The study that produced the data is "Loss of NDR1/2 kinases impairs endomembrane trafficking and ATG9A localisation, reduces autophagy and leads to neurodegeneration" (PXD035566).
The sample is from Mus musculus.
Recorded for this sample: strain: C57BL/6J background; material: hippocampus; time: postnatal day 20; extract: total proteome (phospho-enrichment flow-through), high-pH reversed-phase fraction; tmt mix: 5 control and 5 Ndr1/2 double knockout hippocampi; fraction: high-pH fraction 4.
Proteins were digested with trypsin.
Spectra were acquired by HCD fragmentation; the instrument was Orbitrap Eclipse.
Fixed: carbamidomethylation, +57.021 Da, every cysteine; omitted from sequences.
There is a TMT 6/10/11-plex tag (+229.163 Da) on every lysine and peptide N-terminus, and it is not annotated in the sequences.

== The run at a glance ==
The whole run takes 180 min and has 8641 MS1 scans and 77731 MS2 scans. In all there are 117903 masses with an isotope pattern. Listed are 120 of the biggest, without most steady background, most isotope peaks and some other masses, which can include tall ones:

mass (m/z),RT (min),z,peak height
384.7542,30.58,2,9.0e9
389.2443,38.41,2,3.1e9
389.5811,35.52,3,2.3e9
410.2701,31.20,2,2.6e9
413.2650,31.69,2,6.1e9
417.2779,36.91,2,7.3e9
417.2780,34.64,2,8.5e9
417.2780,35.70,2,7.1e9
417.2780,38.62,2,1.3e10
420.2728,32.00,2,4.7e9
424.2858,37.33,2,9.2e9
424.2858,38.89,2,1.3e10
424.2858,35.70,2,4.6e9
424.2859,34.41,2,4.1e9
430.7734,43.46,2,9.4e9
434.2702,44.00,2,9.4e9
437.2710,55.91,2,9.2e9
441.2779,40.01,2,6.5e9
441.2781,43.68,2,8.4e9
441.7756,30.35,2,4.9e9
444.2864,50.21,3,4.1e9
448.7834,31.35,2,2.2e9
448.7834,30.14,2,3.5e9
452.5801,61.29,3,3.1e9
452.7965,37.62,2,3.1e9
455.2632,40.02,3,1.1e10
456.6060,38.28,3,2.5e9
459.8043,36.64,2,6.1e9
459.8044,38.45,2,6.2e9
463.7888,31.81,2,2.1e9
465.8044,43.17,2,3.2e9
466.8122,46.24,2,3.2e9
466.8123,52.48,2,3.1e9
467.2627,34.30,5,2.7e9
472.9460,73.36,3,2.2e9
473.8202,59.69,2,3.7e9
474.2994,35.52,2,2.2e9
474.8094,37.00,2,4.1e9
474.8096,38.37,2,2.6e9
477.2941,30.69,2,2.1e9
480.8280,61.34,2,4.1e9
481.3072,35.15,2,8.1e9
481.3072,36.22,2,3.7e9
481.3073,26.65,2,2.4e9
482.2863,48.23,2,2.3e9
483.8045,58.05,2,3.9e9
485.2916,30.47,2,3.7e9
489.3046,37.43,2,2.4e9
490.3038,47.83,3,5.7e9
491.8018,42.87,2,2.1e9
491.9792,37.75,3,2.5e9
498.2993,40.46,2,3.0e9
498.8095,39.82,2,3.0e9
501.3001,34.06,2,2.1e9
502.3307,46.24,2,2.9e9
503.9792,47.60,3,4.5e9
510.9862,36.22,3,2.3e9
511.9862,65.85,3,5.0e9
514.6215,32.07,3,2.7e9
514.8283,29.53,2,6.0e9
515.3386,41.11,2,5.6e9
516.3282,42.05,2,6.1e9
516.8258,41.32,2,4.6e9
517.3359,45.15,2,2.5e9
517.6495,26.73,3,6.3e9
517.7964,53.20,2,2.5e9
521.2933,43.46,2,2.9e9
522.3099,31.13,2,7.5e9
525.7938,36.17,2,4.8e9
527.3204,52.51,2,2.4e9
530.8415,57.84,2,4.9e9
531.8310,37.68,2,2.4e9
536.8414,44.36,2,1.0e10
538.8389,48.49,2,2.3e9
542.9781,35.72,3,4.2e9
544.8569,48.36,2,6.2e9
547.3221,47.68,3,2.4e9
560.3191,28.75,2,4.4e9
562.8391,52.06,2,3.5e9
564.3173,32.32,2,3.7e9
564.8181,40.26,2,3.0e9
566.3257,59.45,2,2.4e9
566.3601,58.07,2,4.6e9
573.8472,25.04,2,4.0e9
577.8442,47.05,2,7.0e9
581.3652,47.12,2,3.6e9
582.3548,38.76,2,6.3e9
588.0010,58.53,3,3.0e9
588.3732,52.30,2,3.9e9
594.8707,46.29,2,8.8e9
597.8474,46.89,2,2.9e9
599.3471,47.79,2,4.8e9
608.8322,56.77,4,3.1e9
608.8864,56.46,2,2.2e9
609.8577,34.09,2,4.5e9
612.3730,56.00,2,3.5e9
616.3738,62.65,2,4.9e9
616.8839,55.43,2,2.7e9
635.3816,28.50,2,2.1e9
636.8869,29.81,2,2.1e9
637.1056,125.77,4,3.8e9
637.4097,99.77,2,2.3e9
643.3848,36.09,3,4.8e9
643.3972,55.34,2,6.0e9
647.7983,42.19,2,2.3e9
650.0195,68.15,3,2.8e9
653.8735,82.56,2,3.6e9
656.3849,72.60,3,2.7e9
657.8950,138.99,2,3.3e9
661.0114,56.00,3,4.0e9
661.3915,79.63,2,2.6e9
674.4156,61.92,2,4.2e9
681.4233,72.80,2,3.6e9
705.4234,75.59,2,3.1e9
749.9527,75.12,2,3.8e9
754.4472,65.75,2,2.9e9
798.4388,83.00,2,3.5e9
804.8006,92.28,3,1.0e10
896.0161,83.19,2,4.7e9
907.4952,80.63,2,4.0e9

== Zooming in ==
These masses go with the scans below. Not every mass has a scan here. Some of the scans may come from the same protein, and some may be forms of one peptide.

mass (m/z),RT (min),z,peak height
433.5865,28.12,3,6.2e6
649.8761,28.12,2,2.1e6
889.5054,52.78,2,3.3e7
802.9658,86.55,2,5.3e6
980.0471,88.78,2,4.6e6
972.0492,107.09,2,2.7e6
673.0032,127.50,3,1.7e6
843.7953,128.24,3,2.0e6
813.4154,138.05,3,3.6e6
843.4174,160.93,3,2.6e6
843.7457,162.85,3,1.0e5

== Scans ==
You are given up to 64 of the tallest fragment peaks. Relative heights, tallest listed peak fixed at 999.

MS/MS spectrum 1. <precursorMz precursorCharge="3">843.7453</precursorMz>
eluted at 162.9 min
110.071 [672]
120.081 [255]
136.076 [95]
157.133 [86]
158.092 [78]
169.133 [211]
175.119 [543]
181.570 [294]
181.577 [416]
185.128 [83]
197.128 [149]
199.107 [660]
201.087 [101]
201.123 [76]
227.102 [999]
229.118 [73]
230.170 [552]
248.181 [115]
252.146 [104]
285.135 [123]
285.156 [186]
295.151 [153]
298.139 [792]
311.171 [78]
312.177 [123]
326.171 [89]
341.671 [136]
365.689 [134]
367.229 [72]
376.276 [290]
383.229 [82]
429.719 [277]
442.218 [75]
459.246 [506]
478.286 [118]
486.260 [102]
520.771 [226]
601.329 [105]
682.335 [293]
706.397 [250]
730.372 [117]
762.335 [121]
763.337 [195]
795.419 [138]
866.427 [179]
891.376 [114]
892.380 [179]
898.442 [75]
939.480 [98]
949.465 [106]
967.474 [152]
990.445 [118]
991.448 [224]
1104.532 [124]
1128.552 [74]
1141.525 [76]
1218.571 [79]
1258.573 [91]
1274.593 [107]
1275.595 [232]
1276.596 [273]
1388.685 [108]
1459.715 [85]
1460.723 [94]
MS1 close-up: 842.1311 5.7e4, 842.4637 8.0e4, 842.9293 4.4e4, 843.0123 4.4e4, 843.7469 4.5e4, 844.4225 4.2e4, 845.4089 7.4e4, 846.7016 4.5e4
ID: HAEDIFGELFNEANN[Deamidated]FYIR [40%] / HAEDIFGELFNEAN[Deamidated]NFYIR [35%]
The peaks do not settle the modification site.
Fragment assignments, assuming the first: 110.071 -> H immonium, 120.081 -> F immonium, 136.076 -> Y immonium, 158.092 -> y1-NH3, 175.119 -> y1, 230.170 -> cleaved tag, 341.671 -> b4^2, 367.229 -> b1, 682.335 -> b4, 795.419 -> b5, 898.442 -> y7, 1128.552 -> b8, 1141.525 -> y9

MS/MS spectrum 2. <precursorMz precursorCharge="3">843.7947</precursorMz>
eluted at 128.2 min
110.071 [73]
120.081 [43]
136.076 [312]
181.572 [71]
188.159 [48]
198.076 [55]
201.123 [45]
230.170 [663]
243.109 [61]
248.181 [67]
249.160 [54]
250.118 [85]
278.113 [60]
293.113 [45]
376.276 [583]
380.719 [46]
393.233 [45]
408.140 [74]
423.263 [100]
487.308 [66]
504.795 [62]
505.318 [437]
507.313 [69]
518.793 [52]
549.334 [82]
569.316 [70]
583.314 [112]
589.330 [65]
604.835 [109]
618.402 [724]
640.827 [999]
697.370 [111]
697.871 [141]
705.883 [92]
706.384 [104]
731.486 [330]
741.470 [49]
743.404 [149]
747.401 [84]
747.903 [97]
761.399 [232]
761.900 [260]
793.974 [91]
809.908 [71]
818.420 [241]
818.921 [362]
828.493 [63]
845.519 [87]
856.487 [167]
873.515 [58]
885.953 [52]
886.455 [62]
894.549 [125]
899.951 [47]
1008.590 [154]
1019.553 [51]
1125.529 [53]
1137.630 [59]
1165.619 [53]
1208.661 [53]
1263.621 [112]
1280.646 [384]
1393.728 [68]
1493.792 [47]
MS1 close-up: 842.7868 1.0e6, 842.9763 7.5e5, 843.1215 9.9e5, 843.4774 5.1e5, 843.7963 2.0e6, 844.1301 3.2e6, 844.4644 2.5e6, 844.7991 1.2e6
ID: YRGPGIYEDLQNYILEK [99%]
Fragment assignments: 136.076 -> Y immonium, 230.170 -> cleaved tag, 243.109 -> internal QN, 250.118 -> internal NY-CO, 278.113 -> internal NY, 293.113 -> internal YE, 376.276 -> y1, 380.719 -> b5^2, 393.233 -> b1, 408.140 -> internal YED, 487.308 -> y2-H2O, 504.795 -> y6^2, 505.318 -> y2, 518.793 -> b7^2, 549.334 -> b2, 583.314 -> b8^2, 589.330 -> b3-NH3, 618.402 -> y3, 640.827 -> b9^2, 697.370 -> b10^2, 697.871 -> b10^2 iso1, 731.486 -> y4, 743.404 -> b5-NH3, 747.401 -> y10^2, 747.903 -> y10^2 iso1, 761.399 -> b11^2, 761.900 -> b11^2 iso1, 809.908 -> b12-NH3^2, 818.420 -> b12^2, 818.921 -> b12^2 iso1, 845.519 -> a6, 856.487 -> b6-NH3, 873.515 -> b6, 894.549 -> y5, 899.951 -> b13^2, 1008.590 -> y6, 1019.553 -> b7-NH3, 1137.630 -> a8, 1165.619 -> b8, 1263.621 -> b9-NH3, 1280.646 -> b9, 1393.728 -> b10, 1493.792 -> y10

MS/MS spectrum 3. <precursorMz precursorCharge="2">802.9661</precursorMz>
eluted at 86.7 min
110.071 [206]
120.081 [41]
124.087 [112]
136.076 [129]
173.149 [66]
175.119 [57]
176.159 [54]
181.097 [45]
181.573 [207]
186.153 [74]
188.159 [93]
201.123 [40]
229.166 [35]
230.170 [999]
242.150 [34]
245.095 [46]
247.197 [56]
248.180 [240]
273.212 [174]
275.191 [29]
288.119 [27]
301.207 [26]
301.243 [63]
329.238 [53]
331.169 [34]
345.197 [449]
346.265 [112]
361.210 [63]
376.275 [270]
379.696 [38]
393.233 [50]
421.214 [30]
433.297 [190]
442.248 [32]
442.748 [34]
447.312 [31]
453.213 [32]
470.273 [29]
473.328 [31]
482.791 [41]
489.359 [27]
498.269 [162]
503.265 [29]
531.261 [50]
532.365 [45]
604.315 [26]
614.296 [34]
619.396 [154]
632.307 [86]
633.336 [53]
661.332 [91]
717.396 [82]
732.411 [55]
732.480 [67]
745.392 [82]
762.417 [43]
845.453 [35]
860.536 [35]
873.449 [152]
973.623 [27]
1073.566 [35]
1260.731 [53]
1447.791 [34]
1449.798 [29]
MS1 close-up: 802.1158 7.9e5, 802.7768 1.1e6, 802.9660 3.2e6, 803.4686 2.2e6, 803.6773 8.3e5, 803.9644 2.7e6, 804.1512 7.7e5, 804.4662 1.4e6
ID: N[Deamidated]GETLQISVGK [99%]
Fragment assignments: 230.170 -> cleaved tag, 288.119 -> internal GET, 345.197 -> b1, 376.275 -> y1, 433.297 -> y2, 503.265 -> a3, 531.261 -> b3, 532.365 -> y3, 604.315 -> a4, 614.296 -> b4-H2O, 619.396 -> y4, 632.307 -> b4, 717.396 -> a5, 732.480 -> y5, 745.392 -> b5, 845.453 -> a6, 860.536 -> y6, 873.449 -> b6, 973.623 -> y7, 1073.566 -> b8, 1260.731 -> y10

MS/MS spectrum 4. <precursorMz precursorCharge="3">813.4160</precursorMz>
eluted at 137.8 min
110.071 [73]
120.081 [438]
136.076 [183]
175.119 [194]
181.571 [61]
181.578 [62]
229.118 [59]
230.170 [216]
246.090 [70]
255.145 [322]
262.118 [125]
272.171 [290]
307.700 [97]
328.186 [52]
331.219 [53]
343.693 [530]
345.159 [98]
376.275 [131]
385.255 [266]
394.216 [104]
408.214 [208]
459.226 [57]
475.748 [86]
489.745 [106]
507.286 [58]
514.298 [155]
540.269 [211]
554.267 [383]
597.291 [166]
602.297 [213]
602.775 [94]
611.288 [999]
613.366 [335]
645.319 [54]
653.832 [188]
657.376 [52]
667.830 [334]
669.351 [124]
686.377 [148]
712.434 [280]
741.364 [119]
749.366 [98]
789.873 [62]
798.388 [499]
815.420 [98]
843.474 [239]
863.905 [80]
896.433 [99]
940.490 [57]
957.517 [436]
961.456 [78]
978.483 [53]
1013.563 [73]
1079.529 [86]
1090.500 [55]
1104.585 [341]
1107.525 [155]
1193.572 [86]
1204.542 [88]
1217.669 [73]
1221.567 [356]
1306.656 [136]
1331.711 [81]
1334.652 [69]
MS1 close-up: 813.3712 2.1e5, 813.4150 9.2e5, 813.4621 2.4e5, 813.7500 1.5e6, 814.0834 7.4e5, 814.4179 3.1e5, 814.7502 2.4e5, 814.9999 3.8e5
ID: ARNDEYENLFNMVVEIPR [99%]
Fragment assignments: 120.081 -> F immonium, 136.076 -> Y immonium, 175.119 -> y1, 229.118 -> internal VE, 230.170 -> cleaved tag, 246.090 -> internal NM, 255.145 -> y2-NH3, 262.118 -> internal FN, 272.171 -> y2, 328.186 -> internal VVE, 343.693 -> b4^2, 345.159 -> internal NMV, 385.255 -> y3, 408.214 -> b5^2, 459.226 -> internal MVVE, 489.745 -> b6^2, 514.298 -> y4, 554.267 -> b7^2, 602.775 -> b8-NH3^2, 611.288 -> b8^2, 613.366 -> y5, 667.830 -> b9^2, 669.351 -> b4-NH3, 686.377 -> b4, 712.434 -> y6, 741.364 -> b10^2, 789.873 -> b11-NH3^2, 798.388 -> b11^2, 815.420 -> b5, 843.474 -> y7, 863.905 -> b12^2, 940.490 -> y8-NH3, 957.517 -> y8, 961.456 -> b6-NH3, 978.483 -> b6, 1079.529 -> a7, 1090.500 -> b7-NH3, 1104.585 -> y9, 1107.525 -> b7, 1193.572 -> a8, 1204.542 -> b8-NH3, 1217.669 -> y10, 1221.567 -> b8, 1306.656 -> a9, 1331.711 -> y11, 1334.652 -> b9

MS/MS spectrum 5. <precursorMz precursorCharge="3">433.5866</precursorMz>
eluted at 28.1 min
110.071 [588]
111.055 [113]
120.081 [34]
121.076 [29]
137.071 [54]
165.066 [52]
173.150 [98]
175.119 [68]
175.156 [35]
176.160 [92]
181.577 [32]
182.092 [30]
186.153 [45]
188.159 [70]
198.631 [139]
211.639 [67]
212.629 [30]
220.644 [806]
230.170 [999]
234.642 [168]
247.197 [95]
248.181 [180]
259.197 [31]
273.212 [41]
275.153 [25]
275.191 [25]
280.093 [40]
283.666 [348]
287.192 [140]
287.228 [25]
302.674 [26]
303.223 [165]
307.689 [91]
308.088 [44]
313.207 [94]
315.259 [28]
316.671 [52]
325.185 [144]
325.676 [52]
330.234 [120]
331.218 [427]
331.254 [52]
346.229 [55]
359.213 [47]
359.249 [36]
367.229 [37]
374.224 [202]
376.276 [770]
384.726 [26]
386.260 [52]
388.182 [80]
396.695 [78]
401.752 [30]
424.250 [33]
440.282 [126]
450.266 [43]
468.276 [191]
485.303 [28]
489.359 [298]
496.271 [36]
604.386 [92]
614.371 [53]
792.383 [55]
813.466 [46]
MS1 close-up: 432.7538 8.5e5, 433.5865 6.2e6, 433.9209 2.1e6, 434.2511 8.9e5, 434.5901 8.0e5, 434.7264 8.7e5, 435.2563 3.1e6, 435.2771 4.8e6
ID: GSPHSDLK [95%]
Fragment assignments: 110.071 -> H immonium, 230.170 -> cleaved tag, 259.197 -> a1, 287.192 -> b1, 346.229 -> a2, 359.249 -> y1-NH3, 374.224 -> b2, 376.276 -> y1, 396.695 -> b6-H2O^2, 489.359 -> y2, 604.386 -> y3, 792.383 -> b6-H2O

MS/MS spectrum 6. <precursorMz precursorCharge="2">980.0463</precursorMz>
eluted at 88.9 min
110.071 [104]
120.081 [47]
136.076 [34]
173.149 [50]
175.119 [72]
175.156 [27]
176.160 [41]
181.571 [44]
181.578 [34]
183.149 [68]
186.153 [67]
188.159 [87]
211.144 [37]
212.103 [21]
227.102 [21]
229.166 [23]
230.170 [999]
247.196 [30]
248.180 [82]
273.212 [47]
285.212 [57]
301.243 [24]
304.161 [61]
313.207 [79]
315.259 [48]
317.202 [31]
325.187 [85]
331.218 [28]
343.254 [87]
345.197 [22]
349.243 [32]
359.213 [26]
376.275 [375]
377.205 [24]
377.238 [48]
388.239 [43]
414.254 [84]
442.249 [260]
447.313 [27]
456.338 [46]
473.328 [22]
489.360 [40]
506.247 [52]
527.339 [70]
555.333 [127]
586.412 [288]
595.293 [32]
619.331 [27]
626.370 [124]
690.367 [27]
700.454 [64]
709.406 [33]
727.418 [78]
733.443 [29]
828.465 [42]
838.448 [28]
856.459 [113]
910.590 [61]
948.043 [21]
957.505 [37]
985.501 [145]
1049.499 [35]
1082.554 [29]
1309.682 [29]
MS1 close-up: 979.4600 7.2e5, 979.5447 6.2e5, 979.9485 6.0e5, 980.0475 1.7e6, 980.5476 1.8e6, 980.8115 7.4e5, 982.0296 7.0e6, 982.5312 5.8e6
ID: M[Oxidation]EIATEEPLNPIK [99%]
Fragment assignments: 230.170 -> cleaved tag, 325.187 -> internal PLN, 376.275 -> y1, 377.205 -> b1, 442.249 -> b2-CH4SO, 489.360 -> y2, 506.247 -> b2, 555.333 -> b3-CH4SO, 586.412 -> y3, 619.331 -> b3, 626.370 -> b4-CH4SO, 690.367 -> b4, 700.454 -> y4, 727.418 -> y11^2, 856.459 -> b6-CH4SO, 910.590 -> y6, 948.043 -> prec-CH4SO^2, 985.501 -> b7-CH4SO, 1049.499 -> b7, 1082.554 -> b8-CH4SO, 1309.682 -> b10-CH4SO

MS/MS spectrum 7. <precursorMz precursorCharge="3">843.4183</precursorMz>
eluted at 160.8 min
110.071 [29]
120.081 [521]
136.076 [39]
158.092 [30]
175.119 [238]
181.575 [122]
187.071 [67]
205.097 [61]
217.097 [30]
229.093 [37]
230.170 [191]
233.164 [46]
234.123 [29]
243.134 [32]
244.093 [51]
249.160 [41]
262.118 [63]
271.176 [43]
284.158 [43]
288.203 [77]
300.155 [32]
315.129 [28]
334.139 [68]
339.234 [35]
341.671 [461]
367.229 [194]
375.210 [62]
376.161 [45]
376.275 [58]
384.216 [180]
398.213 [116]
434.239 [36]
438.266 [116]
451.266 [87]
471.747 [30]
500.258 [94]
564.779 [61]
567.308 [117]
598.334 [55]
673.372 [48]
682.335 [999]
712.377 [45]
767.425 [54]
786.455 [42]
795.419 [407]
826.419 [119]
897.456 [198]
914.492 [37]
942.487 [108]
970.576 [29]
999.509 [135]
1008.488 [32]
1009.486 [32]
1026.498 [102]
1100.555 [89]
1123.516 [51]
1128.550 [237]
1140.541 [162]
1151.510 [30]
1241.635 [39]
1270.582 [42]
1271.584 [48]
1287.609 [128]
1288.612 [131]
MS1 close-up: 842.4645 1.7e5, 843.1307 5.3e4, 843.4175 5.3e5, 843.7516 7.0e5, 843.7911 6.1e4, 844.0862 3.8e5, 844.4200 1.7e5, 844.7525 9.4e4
ID: HAEDIFGELFNEANNFYIR [99%]
Fragment assignments: 110.071 -> H immonium, 120.081 -> F immonium, 136.076 -> Y immonium, 158.092 -> y1-NH3, 175.119 -> y1, 187.071 -> internal GE, 205.097 -> internal FG, 229.093 -> internal NN, 230.170 -> cleaved tag, 234.123 -> internal FN-CO, 243.134 -> internal EL, 244.093 -> internal NE, 262.118 -> internal FN, 271.176 -> y2-NH3, 284.158 -> b3^2, 288.203 -> y2, 300.155 -> internal GEL, 315.129 -> internal NEA, 334.139 -> internal FGE, 339.234 -> a1, 341.671 -> b4^2, 367.229 -> b1, 376.161 -> internal NNF, 398.213 -> b5^2, 434.239 -> y3-NH3, 438.266 -> b2, 451.266 -> y3, 471.747 -> b6^2, 500.258 -> b7^2, 564.779 -> b8^2, 567.308 -> b3, 598.334 -> y4, 682.335 -> b4, 712.377 -> y5, 767.425 -> a5, 795.419 -> b5, 826.419 -> y6, 897.456 -> y7, 914.492 -> a6, 942.487 -> b6, 999.509 -> b7, 1008.488 -> y8-H2O, 1009.486 -> y8-H2O iso1, 1026.498 -> y8, 1100.555 -> a8, 1123.516 -> y9-NH3, 1128.550 -> b8, 1140.541 -> y9, 1241.635 -> b9, 1270.582 -> y10-NH3, 1271.584 -> y10-NH3 iso1, 1287.609 -> y10, 1288.612 -> y10 iso1

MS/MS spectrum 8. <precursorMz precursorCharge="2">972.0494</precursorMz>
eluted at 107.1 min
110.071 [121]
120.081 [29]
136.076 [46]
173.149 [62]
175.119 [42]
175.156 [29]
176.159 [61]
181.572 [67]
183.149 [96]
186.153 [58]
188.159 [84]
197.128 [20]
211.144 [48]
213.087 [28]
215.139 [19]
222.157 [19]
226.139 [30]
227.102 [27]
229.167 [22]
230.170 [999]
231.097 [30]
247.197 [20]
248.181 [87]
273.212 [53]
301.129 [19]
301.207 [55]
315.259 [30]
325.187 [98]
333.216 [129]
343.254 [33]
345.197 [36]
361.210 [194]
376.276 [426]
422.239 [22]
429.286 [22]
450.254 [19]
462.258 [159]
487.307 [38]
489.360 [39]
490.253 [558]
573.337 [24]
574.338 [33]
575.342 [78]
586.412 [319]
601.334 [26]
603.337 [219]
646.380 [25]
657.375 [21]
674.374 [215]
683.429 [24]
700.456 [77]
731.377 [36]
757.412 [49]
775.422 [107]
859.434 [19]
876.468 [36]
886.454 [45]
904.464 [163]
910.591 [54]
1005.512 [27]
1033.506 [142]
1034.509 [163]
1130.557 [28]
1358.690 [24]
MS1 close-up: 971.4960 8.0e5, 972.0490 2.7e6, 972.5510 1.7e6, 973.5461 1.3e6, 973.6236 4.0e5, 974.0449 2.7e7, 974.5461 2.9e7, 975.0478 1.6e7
Compared with scan 6, the neutral mass is about 15.99 Da lighter. Recurring here: that scan's y1, y2, y3, y4 and y6. Shifted by that mass: scan 6's b1 to 361.210, b2 to 490.253, b3 to 603.337, b4 to 674.374, b7 to 1033.506.
ID: MEIATEEPLNPIK [99%]
Fragment assignments: 183.149 -> internal PL-CO, 211.144 -> internal PL, 213.087 -> internal TE-H2O, 227.102 -> internal EP, 230.170 -> cleaved tag, 231.097 -> internal TE, 325.187 -> internal PLN, 333.216 -> a1, 361.210 -> b1, 376.276 -> y1, 422.239 -> internal PLNP, 462.258 -> a2, 489.360 -> y2, 490.253 -> b2, 575.342 -> a3, 586.412 -> y3, 603.337 -> b3, 646.380 -> a4, 674.374 -> b4, 683.429 -> y4-NH3, 700.456 -> y4, 757.412 -> b5-H2O, 775.422 -> b5, 876.468 -> a6, 886.454 -> b6-H2O, 904.464 -> b6, 910.591 -> y6, 1005.512 -> a7, 1033.506 -> b7, 1034.509 -> b7 iso1, 1130.557 -> b8

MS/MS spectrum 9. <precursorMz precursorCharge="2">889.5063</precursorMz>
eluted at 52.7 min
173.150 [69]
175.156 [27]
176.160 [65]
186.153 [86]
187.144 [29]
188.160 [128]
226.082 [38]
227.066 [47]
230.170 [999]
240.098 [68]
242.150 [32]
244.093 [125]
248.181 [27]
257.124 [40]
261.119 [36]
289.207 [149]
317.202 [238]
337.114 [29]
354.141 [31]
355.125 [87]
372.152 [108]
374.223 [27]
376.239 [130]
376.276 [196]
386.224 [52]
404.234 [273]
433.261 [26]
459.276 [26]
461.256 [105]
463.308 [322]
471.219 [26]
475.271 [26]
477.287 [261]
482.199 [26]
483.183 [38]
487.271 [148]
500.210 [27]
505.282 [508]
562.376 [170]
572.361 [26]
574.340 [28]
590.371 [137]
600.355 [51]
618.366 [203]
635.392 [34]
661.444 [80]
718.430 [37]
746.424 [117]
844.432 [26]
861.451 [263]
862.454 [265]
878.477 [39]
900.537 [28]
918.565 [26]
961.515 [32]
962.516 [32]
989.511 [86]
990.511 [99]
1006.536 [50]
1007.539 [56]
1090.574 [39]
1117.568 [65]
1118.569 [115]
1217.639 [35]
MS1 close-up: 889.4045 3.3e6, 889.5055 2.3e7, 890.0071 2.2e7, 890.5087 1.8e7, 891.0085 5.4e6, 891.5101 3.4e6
ID: SSTIQDQQVVSK [99%]
Fragment assignments: 230.170 -> cleaved tag, 242.150 -> internal IQ, 244.093 -> internal QD, 257.124 -> internal QQ, 289.207 -> a1, 317.202 -> b1, 372.152 -> internal QDQ, 376.239 -> a2, 376.276 -> y1, 386.224 -> b2-H2O, 404.234 -> b2, 463.308 -> y2, 471.219 -> internal DQQV, 477.287 -> a3, 487.271 -> b3-H2O, 500.210 -> internal QDQQ, 505.282 -> b3, 562.376 -> y3, 590.371 -> a4, 600.355 -> b4-H2O, 618.366 -> b4, 661.444 -> y4, 718.430 -> a5, 746.424 -> b5, 844.432 -> b6-NH3, 861.451 -> b6, 862.454 -> b6 iso1, 900.537 -> y6-NH3, 961.515 -> a7, 962.516 -> a7 iso1, 989.511 -> b7, 990.511 -> b7 iso1, 1117.568 -> b8

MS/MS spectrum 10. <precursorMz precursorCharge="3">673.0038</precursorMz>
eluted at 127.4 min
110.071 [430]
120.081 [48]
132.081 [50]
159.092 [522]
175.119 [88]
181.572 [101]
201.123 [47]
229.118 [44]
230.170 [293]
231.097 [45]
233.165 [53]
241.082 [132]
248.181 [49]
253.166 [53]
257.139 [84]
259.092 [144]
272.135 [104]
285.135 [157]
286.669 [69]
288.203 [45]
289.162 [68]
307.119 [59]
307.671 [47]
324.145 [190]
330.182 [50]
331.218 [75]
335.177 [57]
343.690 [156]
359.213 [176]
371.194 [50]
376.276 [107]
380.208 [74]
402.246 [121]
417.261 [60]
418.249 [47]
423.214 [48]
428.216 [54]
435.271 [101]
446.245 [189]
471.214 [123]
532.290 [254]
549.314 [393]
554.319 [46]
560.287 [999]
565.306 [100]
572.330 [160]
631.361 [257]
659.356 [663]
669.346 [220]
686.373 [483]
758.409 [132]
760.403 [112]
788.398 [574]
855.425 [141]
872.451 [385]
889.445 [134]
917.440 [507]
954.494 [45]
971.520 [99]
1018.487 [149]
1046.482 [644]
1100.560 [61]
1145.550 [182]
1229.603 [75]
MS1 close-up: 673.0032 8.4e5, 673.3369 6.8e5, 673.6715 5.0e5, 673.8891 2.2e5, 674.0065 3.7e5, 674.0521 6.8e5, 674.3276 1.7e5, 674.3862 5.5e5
ID: ESNVEEEVWHFLRN [99%]
Fragment assignments: 110.071 -> H immonium, 120.081 -> F immonium, 159.092 -> W immonium, 201.123 -> internal VE-CO, 229.118 -> internal VE, 230.170 -> cleaved tag, 231.097 -> internal EE-CO, 241.082 -> internal EE-H2O, 257.139 -> internal HF-CO, 259.092 -> internal EE, 272.135 -> y2-NH3, 285.135 -> internal HF, 289.162 -> y2, 324.145 -> internal WH, 331.218 -> a1, 335.177 -> y5-NH3^2, 343.690 -> y5^2, 359.213 -> b1, 402.246 -> y3, 417.261 -> internal FLR, 418.249 -> a2, 423.214 -> internal VWH, 428.216 -> y6-NH3^2, 446.245 -> b2, 471.214 -> internal WHF, 532.290 -> a3, 549.314 -> y4, 554.319 -> internal HFLR, 560.287 -> b3, 631.361 -> a4, 659.356 -> b4, 669.346 -> y5-NH3, 686.373 -> y5, 760.403 -> a5, 788.398 -> b5, 855.425 -> y6-NH3, 872.451 -> y6, 889.445 -> a6, 917.440 -> b6, 954.494 -> y7-NH3, 971.520 -> y7, 1018.487 -> a7, 1046.482 -> b7, 1100.560 -> y8, 1145.550 -> b8, 1229.603 -> y9

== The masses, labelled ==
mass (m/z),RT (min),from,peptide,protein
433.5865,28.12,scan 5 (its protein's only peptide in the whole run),GSPHSDLK,Ncor1 (rests on one peptide)
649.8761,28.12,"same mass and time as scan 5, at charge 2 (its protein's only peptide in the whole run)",GSPHSDLK,Ncor1 (rests on one peptide)
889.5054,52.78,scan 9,SSTIQDQQVVSK,Wasf3
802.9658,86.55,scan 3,N[Deamidated]GETLQISVGK,Tmx4
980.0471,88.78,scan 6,M[Oxidation]EIATEEPLNPIK,Ppa2
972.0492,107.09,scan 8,MEIATEEPLNPIK,Ppa2
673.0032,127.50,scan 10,ESNVEEEVWHFLRN,Ppa2
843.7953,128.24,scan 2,YRGPGIYEDLQNYILEK,Tmx4
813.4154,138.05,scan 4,ARNDEYENLFNMVVEIPR,Ppa2
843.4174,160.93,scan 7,HAEDIFGELFNEANNFYIR,Wasf3
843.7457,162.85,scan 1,HAEDIFGELFNEANN[Deamidated]FYIR (only a guess),"Wasf3, if the peptide is right"

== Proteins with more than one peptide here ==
- Scans 2 and 3: 2 peptides of Thioredoxin-related transmembrane protein 4 (Tmx4, Q8C0L0). These scans cover residues 76-86 and 118-134 of its 335 residues.
- Scans 4, 6, 8 and 10: 3 peptides of Inorganic pyrophosphatase 2, mitochondrial (Ppa2, Q91VM9). These scans cover residues 78-95, 101-113 and 317-330 of its 330 residues.
- Scans 7 and 9: 2 peptides of Actin-binding protein WASF3 (Wasf3, Q8VHI6). These scans cover residues 47-65 and 103-114 of its 501 residues. Scan 1 may belong here too.